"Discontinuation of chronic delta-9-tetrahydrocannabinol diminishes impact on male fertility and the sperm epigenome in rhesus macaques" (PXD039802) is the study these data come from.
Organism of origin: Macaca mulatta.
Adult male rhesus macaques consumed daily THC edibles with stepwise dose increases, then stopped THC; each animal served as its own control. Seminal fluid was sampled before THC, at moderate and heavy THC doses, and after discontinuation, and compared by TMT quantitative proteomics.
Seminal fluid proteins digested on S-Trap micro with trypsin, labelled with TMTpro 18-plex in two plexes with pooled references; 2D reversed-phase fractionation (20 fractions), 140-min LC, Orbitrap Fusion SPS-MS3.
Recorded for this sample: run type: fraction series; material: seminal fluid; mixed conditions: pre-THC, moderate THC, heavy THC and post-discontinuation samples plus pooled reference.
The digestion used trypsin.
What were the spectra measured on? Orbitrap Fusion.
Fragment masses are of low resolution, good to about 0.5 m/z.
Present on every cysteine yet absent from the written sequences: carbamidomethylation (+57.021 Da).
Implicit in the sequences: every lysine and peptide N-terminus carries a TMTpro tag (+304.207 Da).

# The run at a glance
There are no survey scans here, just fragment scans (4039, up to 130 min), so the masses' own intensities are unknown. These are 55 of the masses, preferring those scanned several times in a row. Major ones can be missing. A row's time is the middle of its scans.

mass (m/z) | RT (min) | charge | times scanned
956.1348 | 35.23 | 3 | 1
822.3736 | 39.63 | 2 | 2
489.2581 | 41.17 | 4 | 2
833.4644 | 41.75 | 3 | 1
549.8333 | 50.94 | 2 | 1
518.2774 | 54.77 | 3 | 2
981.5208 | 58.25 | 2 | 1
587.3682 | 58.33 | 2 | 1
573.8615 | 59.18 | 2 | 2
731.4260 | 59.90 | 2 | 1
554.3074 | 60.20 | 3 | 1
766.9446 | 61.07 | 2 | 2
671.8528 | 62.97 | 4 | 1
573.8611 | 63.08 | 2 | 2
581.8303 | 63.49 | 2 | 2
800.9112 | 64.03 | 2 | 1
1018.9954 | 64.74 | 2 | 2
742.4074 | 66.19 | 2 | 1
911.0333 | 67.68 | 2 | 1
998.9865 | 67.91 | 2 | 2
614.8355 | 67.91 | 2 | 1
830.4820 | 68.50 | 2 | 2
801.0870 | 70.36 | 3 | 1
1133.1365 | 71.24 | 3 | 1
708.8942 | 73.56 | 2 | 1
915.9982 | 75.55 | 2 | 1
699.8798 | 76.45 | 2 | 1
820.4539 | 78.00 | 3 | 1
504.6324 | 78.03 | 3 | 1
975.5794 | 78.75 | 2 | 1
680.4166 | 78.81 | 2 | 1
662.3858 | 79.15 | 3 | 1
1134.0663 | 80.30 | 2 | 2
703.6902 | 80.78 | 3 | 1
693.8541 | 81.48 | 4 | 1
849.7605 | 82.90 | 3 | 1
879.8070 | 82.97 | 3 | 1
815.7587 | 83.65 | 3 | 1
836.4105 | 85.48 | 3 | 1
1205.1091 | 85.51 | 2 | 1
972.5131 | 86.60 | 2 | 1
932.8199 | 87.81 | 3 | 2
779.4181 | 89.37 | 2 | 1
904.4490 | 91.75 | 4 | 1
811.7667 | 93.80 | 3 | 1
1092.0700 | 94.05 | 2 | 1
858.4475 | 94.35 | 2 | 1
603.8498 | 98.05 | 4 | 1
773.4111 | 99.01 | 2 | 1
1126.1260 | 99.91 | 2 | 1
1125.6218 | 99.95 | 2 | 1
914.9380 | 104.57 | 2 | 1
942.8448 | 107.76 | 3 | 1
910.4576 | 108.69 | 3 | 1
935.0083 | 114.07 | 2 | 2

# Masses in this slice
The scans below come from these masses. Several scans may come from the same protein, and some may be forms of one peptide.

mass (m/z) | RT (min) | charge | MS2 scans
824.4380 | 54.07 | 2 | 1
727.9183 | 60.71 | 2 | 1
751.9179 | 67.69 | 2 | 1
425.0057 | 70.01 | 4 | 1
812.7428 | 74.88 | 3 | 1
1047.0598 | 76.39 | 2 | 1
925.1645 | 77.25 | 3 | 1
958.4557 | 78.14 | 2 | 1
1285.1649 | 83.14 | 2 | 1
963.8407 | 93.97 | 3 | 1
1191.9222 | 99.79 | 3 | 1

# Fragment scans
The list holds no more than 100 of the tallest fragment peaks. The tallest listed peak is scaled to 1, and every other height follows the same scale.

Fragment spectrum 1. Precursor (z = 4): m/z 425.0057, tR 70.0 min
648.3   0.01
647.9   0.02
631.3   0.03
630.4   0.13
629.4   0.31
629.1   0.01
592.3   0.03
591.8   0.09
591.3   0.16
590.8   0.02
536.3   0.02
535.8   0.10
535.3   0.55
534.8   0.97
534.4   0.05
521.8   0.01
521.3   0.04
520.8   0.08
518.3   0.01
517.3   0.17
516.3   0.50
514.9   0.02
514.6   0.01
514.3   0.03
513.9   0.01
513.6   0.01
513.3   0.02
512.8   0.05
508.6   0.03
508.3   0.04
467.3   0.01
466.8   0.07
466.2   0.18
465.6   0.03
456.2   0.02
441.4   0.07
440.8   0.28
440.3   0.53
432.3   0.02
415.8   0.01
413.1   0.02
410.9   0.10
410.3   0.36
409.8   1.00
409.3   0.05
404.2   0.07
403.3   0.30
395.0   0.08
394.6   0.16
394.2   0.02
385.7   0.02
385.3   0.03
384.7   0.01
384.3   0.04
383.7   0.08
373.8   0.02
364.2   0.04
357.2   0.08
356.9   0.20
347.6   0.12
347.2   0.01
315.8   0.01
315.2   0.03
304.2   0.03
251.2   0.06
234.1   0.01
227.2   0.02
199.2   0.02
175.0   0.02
Possible sequences:
* RIEDIHLLVER [0.99]
From: Autotaxin (ENPP2, F6YGP1)
Fragment matches:
- y2, 304.2
- y3, 403.3
- y4, 516.3
- y5, 629.4
- y5 2+, 315.2
- y6 2+, 383.7
- y7 2+, 440.3
- b4 2+, 409.8
- b5 2+, 466.2
- b6 2+, 534.8
- b6 3+, 357.2
- b7 2+, 591.3
- y3 isotope, 404.2
- y4 isotope, 517.3
- y5 isotope, 630.4

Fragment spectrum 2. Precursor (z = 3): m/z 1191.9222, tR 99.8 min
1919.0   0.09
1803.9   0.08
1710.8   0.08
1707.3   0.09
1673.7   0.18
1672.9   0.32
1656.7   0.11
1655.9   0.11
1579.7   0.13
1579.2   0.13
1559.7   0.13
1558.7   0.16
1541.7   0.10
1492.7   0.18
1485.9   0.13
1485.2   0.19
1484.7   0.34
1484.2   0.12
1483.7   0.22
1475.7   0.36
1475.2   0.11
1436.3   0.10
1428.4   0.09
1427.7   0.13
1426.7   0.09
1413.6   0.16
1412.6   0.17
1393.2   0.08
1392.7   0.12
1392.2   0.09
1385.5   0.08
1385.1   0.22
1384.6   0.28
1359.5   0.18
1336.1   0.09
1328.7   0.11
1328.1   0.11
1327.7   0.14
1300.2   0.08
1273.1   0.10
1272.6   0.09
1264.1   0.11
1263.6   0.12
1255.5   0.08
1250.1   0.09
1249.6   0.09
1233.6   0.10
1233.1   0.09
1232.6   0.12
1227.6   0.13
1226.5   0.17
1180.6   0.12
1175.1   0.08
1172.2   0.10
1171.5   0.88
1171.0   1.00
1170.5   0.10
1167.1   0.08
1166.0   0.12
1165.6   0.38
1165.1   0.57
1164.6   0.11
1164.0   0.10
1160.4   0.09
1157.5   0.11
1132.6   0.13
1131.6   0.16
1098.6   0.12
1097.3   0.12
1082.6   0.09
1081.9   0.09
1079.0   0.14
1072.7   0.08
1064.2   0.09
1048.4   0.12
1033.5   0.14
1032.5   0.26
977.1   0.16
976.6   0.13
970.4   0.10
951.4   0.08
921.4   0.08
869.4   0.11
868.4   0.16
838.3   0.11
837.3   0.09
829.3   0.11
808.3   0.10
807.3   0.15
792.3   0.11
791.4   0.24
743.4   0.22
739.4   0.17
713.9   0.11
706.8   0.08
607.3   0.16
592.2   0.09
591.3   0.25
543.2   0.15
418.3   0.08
Possible sequences:
* LTGYETQEGEFLM(ox)VNNGHTVQISLPSTMR selected as M+1 [0.90]
Fragment matches:
- y5, 591.3
- y7, 791.4
- y9, 1032.5
- y10, 1131.6
- y11, 1232.6
- y13, 1426.7
- y13 2+, 713.9
- b1, 418.3
- b4, 739.4
- b5, 868.4
- b8, 1226.5
- b10, 1412.6
- b12, 1672.9
- b18 2+, 1171.0
- b22 2+, 1392.2
- y21-H2O 2+, 1165.1
- b11-H2O, 1541.7
- a10, 1384.6
- y5 isotope, 592.2
- y7 isotope, 792.3
- b5 isotope, 869.4
- y9 isotope, 1033.5
- y10 isotope, 1132.6
- b8 isotope, 1227.6
- b10 isotope, 1413.6
- b12 isotope, 1673.7

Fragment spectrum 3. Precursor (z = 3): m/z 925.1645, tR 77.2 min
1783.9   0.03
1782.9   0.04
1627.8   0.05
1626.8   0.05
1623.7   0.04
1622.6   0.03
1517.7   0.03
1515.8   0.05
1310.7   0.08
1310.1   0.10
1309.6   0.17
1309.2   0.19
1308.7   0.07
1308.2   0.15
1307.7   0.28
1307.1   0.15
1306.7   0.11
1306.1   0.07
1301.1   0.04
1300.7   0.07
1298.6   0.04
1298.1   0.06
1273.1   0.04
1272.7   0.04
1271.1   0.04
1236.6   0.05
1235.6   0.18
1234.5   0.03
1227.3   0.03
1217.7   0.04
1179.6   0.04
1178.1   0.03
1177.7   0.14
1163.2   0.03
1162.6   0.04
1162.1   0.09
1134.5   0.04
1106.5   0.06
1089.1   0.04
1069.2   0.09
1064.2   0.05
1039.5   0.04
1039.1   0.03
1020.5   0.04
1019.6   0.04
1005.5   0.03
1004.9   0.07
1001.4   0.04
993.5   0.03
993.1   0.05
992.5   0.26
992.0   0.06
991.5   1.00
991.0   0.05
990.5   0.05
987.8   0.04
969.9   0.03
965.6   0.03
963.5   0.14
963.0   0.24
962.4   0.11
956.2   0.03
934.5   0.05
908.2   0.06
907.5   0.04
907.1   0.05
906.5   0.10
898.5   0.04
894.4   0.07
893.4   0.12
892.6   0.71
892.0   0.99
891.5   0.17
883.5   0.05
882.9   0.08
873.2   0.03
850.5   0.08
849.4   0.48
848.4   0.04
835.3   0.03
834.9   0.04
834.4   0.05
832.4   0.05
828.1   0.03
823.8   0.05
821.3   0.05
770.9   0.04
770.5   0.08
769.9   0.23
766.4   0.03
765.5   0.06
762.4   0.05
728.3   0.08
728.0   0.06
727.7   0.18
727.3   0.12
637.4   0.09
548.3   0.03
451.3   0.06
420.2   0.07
Possible sequences:
* DLNSDIGTDKDPEQWK [0.99]
From: L-lactate dehydrogenase (LDHAL6B, A0A5F7ZWT5)
Fragment matches:
- y1, 451.3
- y2, 637.4
- y3, 765.5
- y5, 991.5
- y6, 1106.5
- y7 2+, 769.9
- y10 2+, 906.5
- y11 2+, 963.0
- y13 2+, 1064.2
- y15 2+, 1177.7
- b1, 420.2
- b5, 849.4
- b6, 962.4
- b7, 1019.6
- b9, 1235.6
- b10 2+, 834.4
- b11, 1782.9
- b11 2+, 892.0
- b14 2+, 1069.2
- b15 2+, 1162.1
- b5-NH3, 832.4
- b11-H2O 2+, 882.9
- y3 isotope, 766.4
- b5 isotope, 850.5
- b9 isotope, 1236.6
- b11 isotope, 1783.9

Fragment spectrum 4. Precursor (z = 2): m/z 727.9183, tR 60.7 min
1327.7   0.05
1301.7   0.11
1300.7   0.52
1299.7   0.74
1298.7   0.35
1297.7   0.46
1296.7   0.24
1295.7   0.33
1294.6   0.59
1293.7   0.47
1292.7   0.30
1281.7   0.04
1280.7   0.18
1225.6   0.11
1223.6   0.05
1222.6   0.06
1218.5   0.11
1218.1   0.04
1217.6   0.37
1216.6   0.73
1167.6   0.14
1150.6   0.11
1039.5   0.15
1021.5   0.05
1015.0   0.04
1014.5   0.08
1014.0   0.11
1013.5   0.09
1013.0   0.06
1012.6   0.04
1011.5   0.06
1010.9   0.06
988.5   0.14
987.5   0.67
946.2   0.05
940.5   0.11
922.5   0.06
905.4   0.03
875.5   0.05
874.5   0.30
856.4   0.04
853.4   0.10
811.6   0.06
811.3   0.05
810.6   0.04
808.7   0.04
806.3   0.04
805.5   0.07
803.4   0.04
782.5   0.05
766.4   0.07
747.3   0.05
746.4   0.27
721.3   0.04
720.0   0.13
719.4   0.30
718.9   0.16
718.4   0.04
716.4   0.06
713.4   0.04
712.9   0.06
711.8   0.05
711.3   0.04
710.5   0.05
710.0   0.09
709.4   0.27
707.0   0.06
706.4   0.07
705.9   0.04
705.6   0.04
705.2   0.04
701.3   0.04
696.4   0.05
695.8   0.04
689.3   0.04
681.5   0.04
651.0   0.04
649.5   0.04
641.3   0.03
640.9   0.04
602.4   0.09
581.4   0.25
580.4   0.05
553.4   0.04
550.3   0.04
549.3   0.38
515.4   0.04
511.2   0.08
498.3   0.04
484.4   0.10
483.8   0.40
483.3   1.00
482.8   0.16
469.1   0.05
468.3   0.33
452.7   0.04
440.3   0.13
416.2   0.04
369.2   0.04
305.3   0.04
Possible sequences:
* YLQGSSVQLR [0.99]
From: Vasorin (VASN, A0A1D5RL79)
Fragment matches:
- y3, 416.2
- y4, 515.4
- y5, 602.4
- y6, 689.3
- y7, 746.4
- y8, 874.5
- y9, 987.5
- b1, 468.3
- b2, 581.4
- b3, 709.4
- b4, 766.4
- b5, 853.4
- b6, 940.5
- b7, 1039.5
- b8, 1167.6
- b9, 1280.7
- y4-NH3, 498.3
- y8-H2O, 856.4
- b6-H2O, 922.5
- b7-H2O, 1021.5
- b8-NH3, 1150.6
- a1, 440.3
- a2, 553.4
- precursor-H2O 2+, 718.9
- b1 isotope, 469.1
- y7 isotope, 747.3
- y8 isotope, 875.5
- y9 isotope, 988.5
- b9 isotope, 1281.7

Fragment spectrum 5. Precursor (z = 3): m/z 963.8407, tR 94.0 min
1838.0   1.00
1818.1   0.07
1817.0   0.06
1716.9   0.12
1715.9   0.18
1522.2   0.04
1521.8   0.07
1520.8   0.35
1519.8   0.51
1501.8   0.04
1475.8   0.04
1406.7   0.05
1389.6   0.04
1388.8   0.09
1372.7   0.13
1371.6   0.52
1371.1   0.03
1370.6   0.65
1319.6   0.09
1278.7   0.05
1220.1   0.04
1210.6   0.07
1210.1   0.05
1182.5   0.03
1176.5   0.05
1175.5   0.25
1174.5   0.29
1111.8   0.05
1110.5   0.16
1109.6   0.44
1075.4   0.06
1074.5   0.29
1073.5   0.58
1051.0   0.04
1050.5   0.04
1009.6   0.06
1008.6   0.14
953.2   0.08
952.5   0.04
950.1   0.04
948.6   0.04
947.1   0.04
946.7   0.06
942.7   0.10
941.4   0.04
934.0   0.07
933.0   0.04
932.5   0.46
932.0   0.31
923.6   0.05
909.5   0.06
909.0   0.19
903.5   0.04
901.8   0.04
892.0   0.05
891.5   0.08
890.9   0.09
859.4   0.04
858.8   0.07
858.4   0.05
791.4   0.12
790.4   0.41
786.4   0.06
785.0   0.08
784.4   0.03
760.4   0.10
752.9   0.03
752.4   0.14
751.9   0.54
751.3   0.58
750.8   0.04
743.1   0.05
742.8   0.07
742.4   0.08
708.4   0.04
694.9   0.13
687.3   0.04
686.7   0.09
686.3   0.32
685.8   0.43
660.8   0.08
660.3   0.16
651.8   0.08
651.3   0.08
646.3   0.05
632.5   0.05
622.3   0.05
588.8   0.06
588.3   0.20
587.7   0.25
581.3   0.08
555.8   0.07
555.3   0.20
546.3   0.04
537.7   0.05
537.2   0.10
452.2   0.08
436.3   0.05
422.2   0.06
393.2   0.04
Possible sequences:
* DIVM(ox)TQTPLSLPVTPGEPASISCR [0.90]
From: IGKV2-86*01 (IGKV2-86, A0AA48P8L2)
Fragment matches:
- y3, 422.2
- y5, 622.3
- y7, 790.4
- y10, 1073.5
- y10 2+, 537.2
- y11, 1174.5
- y11 2+, 587.7
- y13, 1370.6
- y13 2+, 685.8
- y14 2+, 742.4
- y17 2+, 890.9
- y18 2+, 941.4
- b3, 632.5
- b6, 1008.6
- b7, 1109.6
- b7 2+, 555.3
- b9, 1319.6
- b9 2+, 660.3
- b10, 1406.7
- b11, 1519.8
- b11 2+, 760.4
- b13, 1715.9
- b13 2+, 858.4
- b14, 1817.0
- b14 2+, 909.0
- b17 2+, 1050.5
- y18-H2O 2+, 932.5
- b10-H2O, 1388.8
- b11-H2O, 1501.8
- y7 isotope, 791.4
- b6 isotope, 1009.6
- y10 isotope, 1074.5
- b7 isotope, 1110.5
- y11 isotope, 1175.5
- b11 isotope, 1520.8
- b13 isotope, 1716.9
- b14 isotope, 1818.1

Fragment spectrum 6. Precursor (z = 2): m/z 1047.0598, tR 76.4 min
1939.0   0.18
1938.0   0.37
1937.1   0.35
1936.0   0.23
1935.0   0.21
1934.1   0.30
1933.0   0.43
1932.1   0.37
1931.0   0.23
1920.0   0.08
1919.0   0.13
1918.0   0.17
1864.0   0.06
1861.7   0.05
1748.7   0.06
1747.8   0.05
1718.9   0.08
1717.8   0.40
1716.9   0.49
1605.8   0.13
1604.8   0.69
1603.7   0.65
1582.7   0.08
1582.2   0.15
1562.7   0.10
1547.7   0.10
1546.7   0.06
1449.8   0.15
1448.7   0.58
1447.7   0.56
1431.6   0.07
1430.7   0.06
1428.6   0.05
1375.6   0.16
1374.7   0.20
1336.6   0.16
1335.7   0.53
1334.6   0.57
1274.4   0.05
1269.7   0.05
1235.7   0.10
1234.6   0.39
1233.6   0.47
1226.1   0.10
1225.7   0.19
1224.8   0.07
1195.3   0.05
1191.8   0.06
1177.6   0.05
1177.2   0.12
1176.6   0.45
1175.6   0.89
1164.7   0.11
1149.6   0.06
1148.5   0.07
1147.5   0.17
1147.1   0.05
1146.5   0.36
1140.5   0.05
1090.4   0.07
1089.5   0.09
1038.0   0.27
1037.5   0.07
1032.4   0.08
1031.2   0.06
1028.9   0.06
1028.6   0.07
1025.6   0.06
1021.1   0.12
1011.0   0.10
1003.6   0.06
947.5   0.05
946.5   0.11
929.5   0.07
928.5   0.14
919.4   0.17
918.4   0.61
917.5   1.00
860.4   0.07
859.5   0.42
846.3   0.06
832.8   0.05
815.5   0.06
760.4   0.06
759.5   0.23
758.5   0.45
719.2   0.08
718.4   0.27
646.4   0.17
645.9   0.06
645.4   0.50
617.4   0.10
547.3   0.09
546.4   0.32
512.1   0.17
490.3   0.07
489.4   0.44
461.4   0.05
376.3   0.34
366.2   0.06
Possible sequences: not identified

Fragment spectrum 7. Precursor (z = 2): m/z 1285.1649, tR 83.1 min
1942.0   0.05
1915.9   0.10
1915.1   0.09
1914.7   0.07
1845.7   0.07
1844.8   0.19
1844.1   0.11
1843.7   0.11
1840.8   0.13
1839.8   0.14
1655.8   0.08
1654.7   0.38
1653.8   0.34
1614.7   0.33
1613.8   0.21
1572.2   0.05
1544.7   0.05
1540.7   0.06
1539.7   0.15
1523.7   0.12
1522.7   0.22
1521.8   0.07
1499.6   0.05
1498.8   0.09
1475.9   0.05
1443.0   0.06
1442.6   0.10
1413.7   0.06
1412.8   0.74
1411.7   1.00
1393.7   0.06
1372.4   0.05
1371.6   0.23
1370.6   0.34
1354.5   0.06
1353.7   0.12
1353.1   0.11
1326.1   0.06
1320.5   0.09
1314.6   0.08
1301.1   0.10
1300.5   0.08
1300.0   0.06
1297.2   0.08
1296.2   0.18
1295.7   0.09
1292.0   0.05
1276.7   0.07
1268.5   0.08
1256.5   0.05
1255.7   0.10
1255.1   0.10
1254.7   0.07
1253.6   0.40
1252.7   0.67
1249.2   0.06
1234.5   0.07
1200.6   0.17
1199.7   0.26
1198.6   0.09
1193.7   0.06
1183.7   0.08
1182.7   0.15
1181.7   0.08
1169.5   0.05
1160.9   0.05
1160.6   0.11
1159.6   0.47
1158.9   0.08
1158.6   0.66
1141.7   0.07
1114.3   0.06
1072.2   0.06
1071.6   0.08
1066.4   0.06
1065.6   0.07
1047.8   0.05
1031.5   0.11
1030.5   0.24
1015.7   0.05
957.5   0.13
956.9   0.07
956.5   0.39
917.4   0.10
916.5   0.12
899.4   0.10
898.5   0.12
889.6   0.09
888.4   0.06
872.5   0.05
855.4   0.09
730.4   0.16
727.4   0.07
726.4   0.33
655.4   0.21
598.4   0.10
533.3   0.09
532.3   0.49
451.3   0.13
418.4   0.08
Possible sequences:
* LNPTWNQPDQDTEAGFK [0.99]
From: MYG1 protein (C12orf10, H9EWT3)
Fragment matches:
- y1, 451.3
- y2, 598.4
- y3, 655.4
- y4, 726.4
- y5, 855.4
- y6, 956.5
- y7, 1071.6
- y8, 1199.7
- y9, 1314.6
- y10, 1411.7
- y11, 1539.7
- y12, 1653.8
- y13, 1839.8
- b1, 418.4
- b2, 532.3
- b4, 730.4
- b5, 916.5
- b6, 1030.5
- b7, 1158.6
- b8, 1255.7
- b9, 1370.6
- b10, 1498.8
- b11, 1613.8
- b13, 1843.7
- b14, 1914.7
- y8-H2O, 1181.7
- y10-H2O, 1393.7
- y11-H2O, 1521.8
- y11-NH3, 1522.7
- b5-H2O, 898.5
- b7-NH3, 1141.7
- b9-NH3, 1353.7
- a5, 888.4
- b2 isotope, 533.3
- y4 isotope, 727.4
- b6 isotope, 1031.5
- y8 isotope, 1200.6
- b9 isotope, 1371.6
- y10 isotope, 1412.8
- b10 isotope, 1499.6
- y11-NH3 isotope, 1523.7
- y11 isotope, 1540.7
- y12 isotope, 1654.7
- y13 isotope, 1840.8

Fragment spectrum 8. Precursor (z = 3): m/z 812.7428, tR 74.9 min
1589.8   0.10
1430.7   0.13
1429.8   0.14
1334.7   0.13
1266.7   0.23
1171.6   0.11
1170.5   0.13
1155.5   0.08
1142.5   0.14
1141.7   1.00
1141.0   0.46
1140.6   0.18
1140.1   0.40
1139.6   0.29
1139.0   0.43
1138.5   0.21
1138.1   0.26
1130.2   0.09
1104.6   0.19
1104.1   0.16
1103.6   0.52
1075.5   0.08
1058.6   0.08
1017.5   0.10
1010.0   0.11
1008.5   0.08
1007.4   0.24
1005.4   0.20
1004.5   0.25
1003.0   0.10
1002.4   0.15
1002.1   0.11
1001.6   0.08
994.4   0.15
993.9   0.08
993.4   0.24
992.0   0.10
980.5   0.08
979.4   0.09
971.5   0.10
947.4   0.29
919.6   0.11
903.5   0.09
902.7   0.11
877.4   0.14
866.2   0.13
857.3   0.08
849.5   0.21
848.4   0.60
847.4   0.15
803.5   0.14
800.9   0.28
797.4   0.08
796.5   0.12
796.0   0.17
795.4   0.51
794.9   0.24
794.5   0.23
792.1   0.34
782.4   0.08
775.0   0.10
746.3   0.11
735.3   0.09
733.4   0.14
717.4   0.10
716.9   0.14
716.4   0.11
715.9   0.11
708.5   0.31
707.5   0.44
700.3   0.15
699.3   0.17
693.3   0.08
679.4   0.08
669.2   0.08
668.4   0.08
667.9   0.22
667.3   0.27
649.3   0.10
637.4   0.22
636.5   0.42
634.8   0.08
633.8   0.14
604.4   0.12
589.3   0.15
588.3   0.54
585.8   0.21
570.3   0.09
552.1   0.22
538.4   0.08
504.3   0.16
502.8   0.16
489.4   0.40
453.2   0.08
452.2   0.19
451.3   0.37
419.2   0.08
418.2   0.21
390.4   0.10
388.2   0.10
Possible sequences:
* VEAEDVGVYYCMQHK [0.99]
From: a variant or close relative of IGKV2-86*01 (IGKV2-86, A0AA48P8L2)
Fragment matches:
- y1, 451.3
- y2, 588.3
- y3, 716.4
- y4, 847.4
- y5, 1007.4
- y5 2+, 504.3
- y6, 1170.5
- y6 2+, 585.8
- y7 2+, 667.3
- y8 2+, 716.9
- y10 2+, 794.9
- b3, 604.4
- b4, 733.4
- b5, 848.4
- b6, 947.4
- b7, 1004.5
- b7 2+, 502.8
- b8, 1103.6
- b9, 1266.7
- b9 2+, 633.8
- b11, 1589.8
- b14 2+, 993.4
- y2-H2O, 570.3
- y3-NH3, 699.3
- y2 isotope, 589.3
- b5 isotope, 849.5
- b7 isotope, 1005.4
- y5 isotope, 1008.5
- y6 isotope, 1171.6

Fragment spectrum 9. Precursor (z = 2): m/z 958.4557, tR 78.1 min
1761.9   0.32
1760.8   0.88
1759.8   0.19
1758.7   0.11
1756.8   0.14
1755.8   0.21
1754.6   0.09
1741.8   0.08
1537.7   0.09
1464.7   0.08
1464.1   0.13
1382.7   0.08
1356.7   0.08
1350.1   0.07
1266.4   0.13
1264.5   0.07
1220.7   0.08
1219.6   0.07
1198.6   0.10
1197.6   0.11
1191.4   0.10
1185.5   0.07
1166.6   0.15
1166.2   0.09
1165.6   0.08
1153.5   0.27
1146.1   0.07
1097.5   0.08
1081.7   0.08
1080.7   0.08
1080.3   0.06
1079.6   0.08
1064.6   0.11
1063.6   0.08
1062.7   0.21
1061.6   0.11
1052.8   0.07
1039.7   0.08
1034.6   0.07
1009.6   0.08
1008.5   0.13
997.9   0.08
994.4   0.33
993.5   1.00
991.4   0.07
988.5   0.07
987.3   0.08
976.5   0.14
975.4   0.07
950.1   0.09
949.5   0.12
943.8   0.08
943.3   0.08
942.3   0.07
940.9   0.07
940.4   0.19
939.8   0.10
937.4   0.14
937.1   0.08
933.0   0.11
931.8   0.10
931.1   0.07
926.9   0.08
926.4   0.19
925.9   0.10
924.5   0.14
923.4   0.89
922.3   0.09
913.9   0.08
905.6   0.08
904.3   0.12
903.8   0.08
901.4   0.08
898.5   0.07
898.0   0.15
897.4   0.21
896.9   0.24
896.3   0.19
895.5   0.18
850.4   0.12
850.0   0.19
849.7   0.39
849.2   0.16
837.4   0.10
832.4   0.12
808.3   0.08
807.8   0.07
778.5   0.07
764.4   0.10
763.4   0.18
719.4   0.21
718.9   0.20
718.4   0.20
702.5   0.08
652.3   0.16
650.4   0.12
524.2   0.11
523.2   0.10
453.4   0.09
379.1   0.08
Possible sequences:
* GCQLCPPFGSEGFR [0.99]
From: Latent-transforming growth factor beta-binding protein 4 (LTBP4, F7H9U3)
Fragment matches:
- y3, 379.1
- y6, 652.3
- y8, 896.3
- y9, 993.5
- y10, 1153.5
- b3, 650.4
- b4, 763.4
- b5, 923.4
- b8, 1264.5
- b11, 1537.7
- b13, 1741.8
- y9-H2O, 975.4
- y9-NH3, 976.5
- a5, 895.5
- precursor-H2O 2+, 949.5
- b4 isotope, 764.4
- b5 isotope, 924.5
- y9 isotope, 994.4

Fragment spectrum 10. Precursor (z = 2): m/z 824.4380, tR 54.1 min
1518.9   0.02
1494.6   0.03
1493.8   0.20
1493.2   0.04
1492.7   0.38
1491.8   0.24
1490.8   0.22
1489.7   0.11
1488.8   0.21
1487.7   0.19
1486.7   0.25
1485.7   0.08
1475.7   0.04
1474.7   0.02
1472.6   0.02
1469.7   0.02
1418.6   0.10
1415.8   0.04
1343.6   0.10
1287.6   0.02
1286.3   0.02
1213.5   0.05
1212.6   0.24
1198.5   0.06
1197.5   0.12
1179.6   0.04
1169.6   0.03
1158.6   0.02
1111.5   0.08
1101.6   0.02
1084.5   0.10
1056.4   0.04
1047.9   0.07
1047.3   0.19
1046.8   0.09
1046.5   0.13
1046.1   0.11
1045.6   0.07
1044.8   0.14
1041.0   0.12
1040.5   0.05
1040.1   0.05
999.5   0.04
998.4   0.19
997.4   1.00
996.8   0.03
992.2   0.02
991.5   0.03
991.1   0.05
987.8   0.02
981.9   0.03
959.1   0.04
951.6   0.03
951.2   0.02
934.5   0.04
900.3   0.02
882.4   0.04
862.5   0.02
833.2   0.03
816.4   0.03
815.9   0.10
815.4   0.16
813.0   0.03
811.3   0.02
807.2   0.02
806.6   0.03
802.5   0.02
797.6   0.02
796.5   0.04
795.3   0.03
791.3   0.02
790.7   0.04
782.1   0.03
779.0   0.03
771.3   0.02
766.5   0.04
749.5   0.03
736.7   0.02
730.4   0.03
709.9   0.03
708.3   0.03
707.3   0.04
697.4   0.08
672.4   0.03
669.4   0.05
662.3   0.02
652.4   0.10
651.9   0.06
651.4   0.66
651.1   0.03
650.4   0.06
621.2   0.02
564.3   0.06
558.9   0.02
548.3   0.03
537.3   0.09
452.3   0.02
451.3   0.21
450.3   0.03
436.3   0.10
Possible sequences:
* MTCQGDSLK [0.99]
From: Ig-like domain-containing protein (A0A5F8A1X1)
Fragment matches:
- y1, 451.3
- y2, 564.3
- y3, 651.4
- y4, 766.5
- y6, 951.6
- y7, 1111.5
- y8, 1212.6
- b1, 436.3
- b2, 537.3
- b3, 697.4
- b5, 882.4
- b6, 997.4
- b7, 1084.5
- b8, 1197.5
- y4-NH3, 749.5
- y6-NH3, 934.5
- b8-H2O, 1179.6
- a7, 1056.4
- a8, 1169.6
- precursor-H2O 2+, 815.4
- y1 isotope, 452.3
- b6 isotope, 998.4
- b8 isotope, 1198.5
- y8 isotope, 1213.5

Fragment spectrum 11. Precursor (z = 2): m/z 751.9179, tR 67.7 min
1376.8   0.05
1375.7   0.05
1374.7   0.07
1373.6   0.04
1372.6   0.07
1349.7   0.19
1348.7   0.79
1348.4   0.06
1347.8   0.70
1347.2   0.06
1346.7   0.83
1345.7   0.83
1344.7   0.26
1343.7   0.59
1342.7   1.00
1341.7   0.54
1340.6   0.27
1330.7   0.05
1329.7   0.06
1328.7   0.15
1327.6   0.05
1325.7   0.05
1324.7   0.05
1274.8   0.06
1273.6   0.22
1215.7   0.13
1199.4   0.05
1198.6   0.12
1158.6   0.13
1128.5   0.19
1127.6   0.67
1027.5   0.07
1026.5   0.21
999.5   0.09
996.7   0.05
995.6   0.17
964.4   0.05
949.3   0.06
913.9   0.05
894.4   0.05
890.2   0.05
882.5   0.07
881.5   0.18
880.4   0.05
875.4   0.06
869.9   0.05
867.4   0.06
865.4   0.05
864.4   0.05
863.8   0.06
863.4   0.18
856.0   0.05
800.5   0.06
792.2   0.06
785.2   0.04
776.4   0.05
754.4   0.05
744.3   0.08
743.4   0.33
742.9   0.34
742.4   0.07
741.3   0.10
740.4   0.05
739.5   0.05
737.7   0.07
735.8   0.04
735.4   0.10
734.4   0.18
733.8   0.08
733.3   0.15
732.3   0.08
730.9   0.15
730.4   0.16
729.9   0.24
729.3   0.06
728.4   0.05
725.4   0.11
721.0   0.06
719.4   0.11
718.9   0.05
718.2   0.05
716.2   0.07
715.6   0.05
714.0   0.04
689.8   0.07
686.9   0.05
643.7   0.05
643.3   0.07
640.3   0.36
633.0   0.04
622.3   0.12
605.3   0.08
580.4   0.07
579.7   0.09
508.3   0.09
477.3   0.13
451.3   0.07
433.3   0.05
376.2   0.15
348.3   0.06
Possible sequences:
* ATYIQNYGLR [0.99]
From: Di-N-acetylchitobiase (EGK_21572, G8F195)
Fragment matches:
- y4, 508.3
- y7, 863.4
- y8, 1026.5
- y9, 1127.6
- b1, 376.2
- b2, 477.3
- b3, 640.3
- b5, 881.5
- b6, 995.6
- b7, 1158.6
- b8, 1215.7
- b9, 1328.7
- y5-NH3, 605.3
- y6-H2O, 732.3
- y6-NH3, 733.3
- b8-NH3, 1198.6
- a1, 348.3
- a4, 725.4
- y5 or b3-H2O, 622.3
- precursor-H2O 2+, 742.9
- b5 isotope, 882.5
- b6 isotope, 996.7
- y8 isotope, 1027.5
- y9 isotope, 1128.5
- b8-NH3 isotope, 1199.4
- b9 isotope, 1329.7

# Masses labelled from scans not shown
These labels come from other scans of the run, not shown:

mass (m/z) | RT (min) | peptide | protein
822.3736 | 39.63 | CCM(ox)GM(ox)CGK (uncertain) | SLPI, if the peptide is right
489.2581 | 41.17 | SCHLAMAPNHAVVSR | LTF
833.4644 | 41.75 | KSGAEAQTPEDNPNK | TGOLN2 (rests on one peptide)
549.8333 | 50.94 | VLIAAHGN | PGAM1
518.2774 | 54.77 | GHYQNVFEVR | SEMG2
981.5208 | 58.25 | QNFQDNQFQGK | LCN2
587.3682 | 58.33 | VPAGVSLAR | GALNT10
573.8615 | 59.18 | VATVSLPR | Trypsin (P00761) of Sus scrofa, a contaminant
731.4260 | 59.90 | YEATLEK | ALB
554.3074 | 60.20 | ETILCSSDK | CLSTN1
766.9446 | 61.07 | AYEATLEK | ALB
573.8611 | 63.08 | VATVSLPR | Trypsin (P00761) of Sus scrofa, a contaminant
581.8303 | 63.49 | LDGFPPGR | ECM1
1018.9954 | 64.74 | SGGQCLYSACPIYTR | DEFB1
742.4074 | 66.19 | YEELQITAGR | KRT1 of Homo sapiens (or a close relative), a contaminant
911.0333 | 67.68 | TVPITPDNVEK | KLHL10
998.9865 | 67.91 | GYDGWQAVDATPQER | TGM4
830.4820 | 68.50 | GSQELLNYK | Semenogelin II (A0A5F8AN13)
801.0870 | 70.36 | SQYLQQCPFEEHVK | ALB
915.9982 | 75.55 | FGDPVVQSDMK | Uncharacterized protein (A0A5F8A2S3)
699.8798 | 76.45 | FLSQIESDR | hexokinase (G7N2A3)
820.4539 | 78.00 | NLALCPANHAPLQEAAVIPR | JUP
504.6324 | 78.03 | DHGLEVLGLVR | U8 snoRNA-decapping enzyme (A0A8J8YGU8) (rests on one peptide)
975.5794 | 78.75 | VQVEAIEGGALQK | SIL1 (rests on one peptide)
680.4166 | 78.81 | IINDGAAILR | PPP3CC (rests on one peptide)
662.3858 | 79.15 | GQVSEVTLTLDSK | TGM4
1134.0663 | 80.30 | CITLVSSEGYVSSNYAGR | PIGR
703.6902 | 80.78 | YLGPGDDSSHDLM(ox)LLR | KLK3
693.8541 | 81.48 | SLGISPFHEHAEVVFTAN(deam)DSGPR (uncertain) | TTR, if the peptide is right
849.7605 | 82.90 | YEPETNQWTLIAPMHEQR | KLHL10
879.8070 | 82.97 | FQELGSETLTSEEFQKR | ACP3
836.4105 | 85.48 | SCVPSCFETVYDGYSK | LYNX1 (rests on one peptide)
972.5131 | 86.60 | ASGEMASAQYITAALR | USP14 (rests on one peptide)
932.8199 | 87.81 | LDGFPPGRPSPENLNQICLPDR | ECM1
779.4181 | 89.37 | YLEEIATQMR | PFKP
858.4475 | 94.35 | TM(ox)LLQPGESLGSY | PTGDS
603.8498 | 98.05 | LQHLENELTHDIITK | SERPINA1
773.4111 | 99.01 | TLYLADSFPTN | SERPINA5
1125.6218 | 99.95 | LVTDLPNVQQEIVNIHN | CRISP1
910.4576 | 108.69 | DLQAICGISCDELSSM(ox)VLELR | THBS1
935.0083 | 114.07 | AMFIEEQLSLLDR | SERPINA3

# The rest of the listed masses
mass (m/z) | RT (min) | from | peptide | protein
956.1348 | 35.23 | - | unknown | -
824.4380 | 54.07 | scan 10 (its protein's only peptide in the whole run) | MTCQGDSLK | Ig-like domain-containing protein (A0A5F8A1X1) (rests on one peptide)
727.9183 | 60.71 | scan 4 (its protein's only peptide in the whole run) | YLQGSSVQLR | VASN (rests on one peptide)
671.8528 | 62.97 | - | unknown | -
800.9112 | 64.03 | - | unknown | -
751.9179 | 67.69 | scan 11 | ATYIQNYGLR | Di-N-acetylchitobiase (G8F195)
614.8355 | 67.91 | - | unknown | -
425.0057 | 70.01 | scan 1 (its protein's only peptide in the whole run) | RIEDIHLLVER | ENPP2 (rests on one peptide)
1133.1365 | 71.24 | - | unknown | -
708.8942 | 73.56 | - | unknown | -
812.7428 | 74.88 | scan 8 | VEAEDVGVYYCMQHK | a variant or close relative of IGKV2-86
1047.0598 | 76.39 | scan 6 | unknown | -
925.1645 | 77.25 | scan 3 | DLNSDIGTDKDPEQWK | LDHAL6B
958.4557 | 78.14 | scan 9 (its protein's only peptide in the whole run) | GCQLCPPFGSEGFR | LTBP4 (rests on one peptide)
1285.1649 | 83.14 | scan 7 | LNPTWNQPDQDTEAGFK | C12orf10
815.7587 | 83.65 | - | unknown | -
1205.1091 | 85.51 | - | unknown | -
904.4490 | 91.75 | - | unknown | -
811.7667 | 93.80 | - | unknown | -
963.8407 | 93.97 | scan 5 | DIVM(ox)TQTPLSLPVTPGEPASISCR | IGKV2-86
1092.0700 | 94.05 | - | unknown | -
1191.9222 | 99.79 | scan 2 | LTGYETQEGEFLM(ox)VNNGHTVQISLPSTMR selected as M+1 | -
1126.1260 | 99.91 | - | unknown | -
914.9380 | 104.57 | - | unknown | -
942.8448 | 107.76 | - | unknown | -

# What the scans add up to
- Scans 5 and 8: 2 peptides of IGKV2-86*01 (IGKV2-86, A0AA48P8L2) or of its close relatives.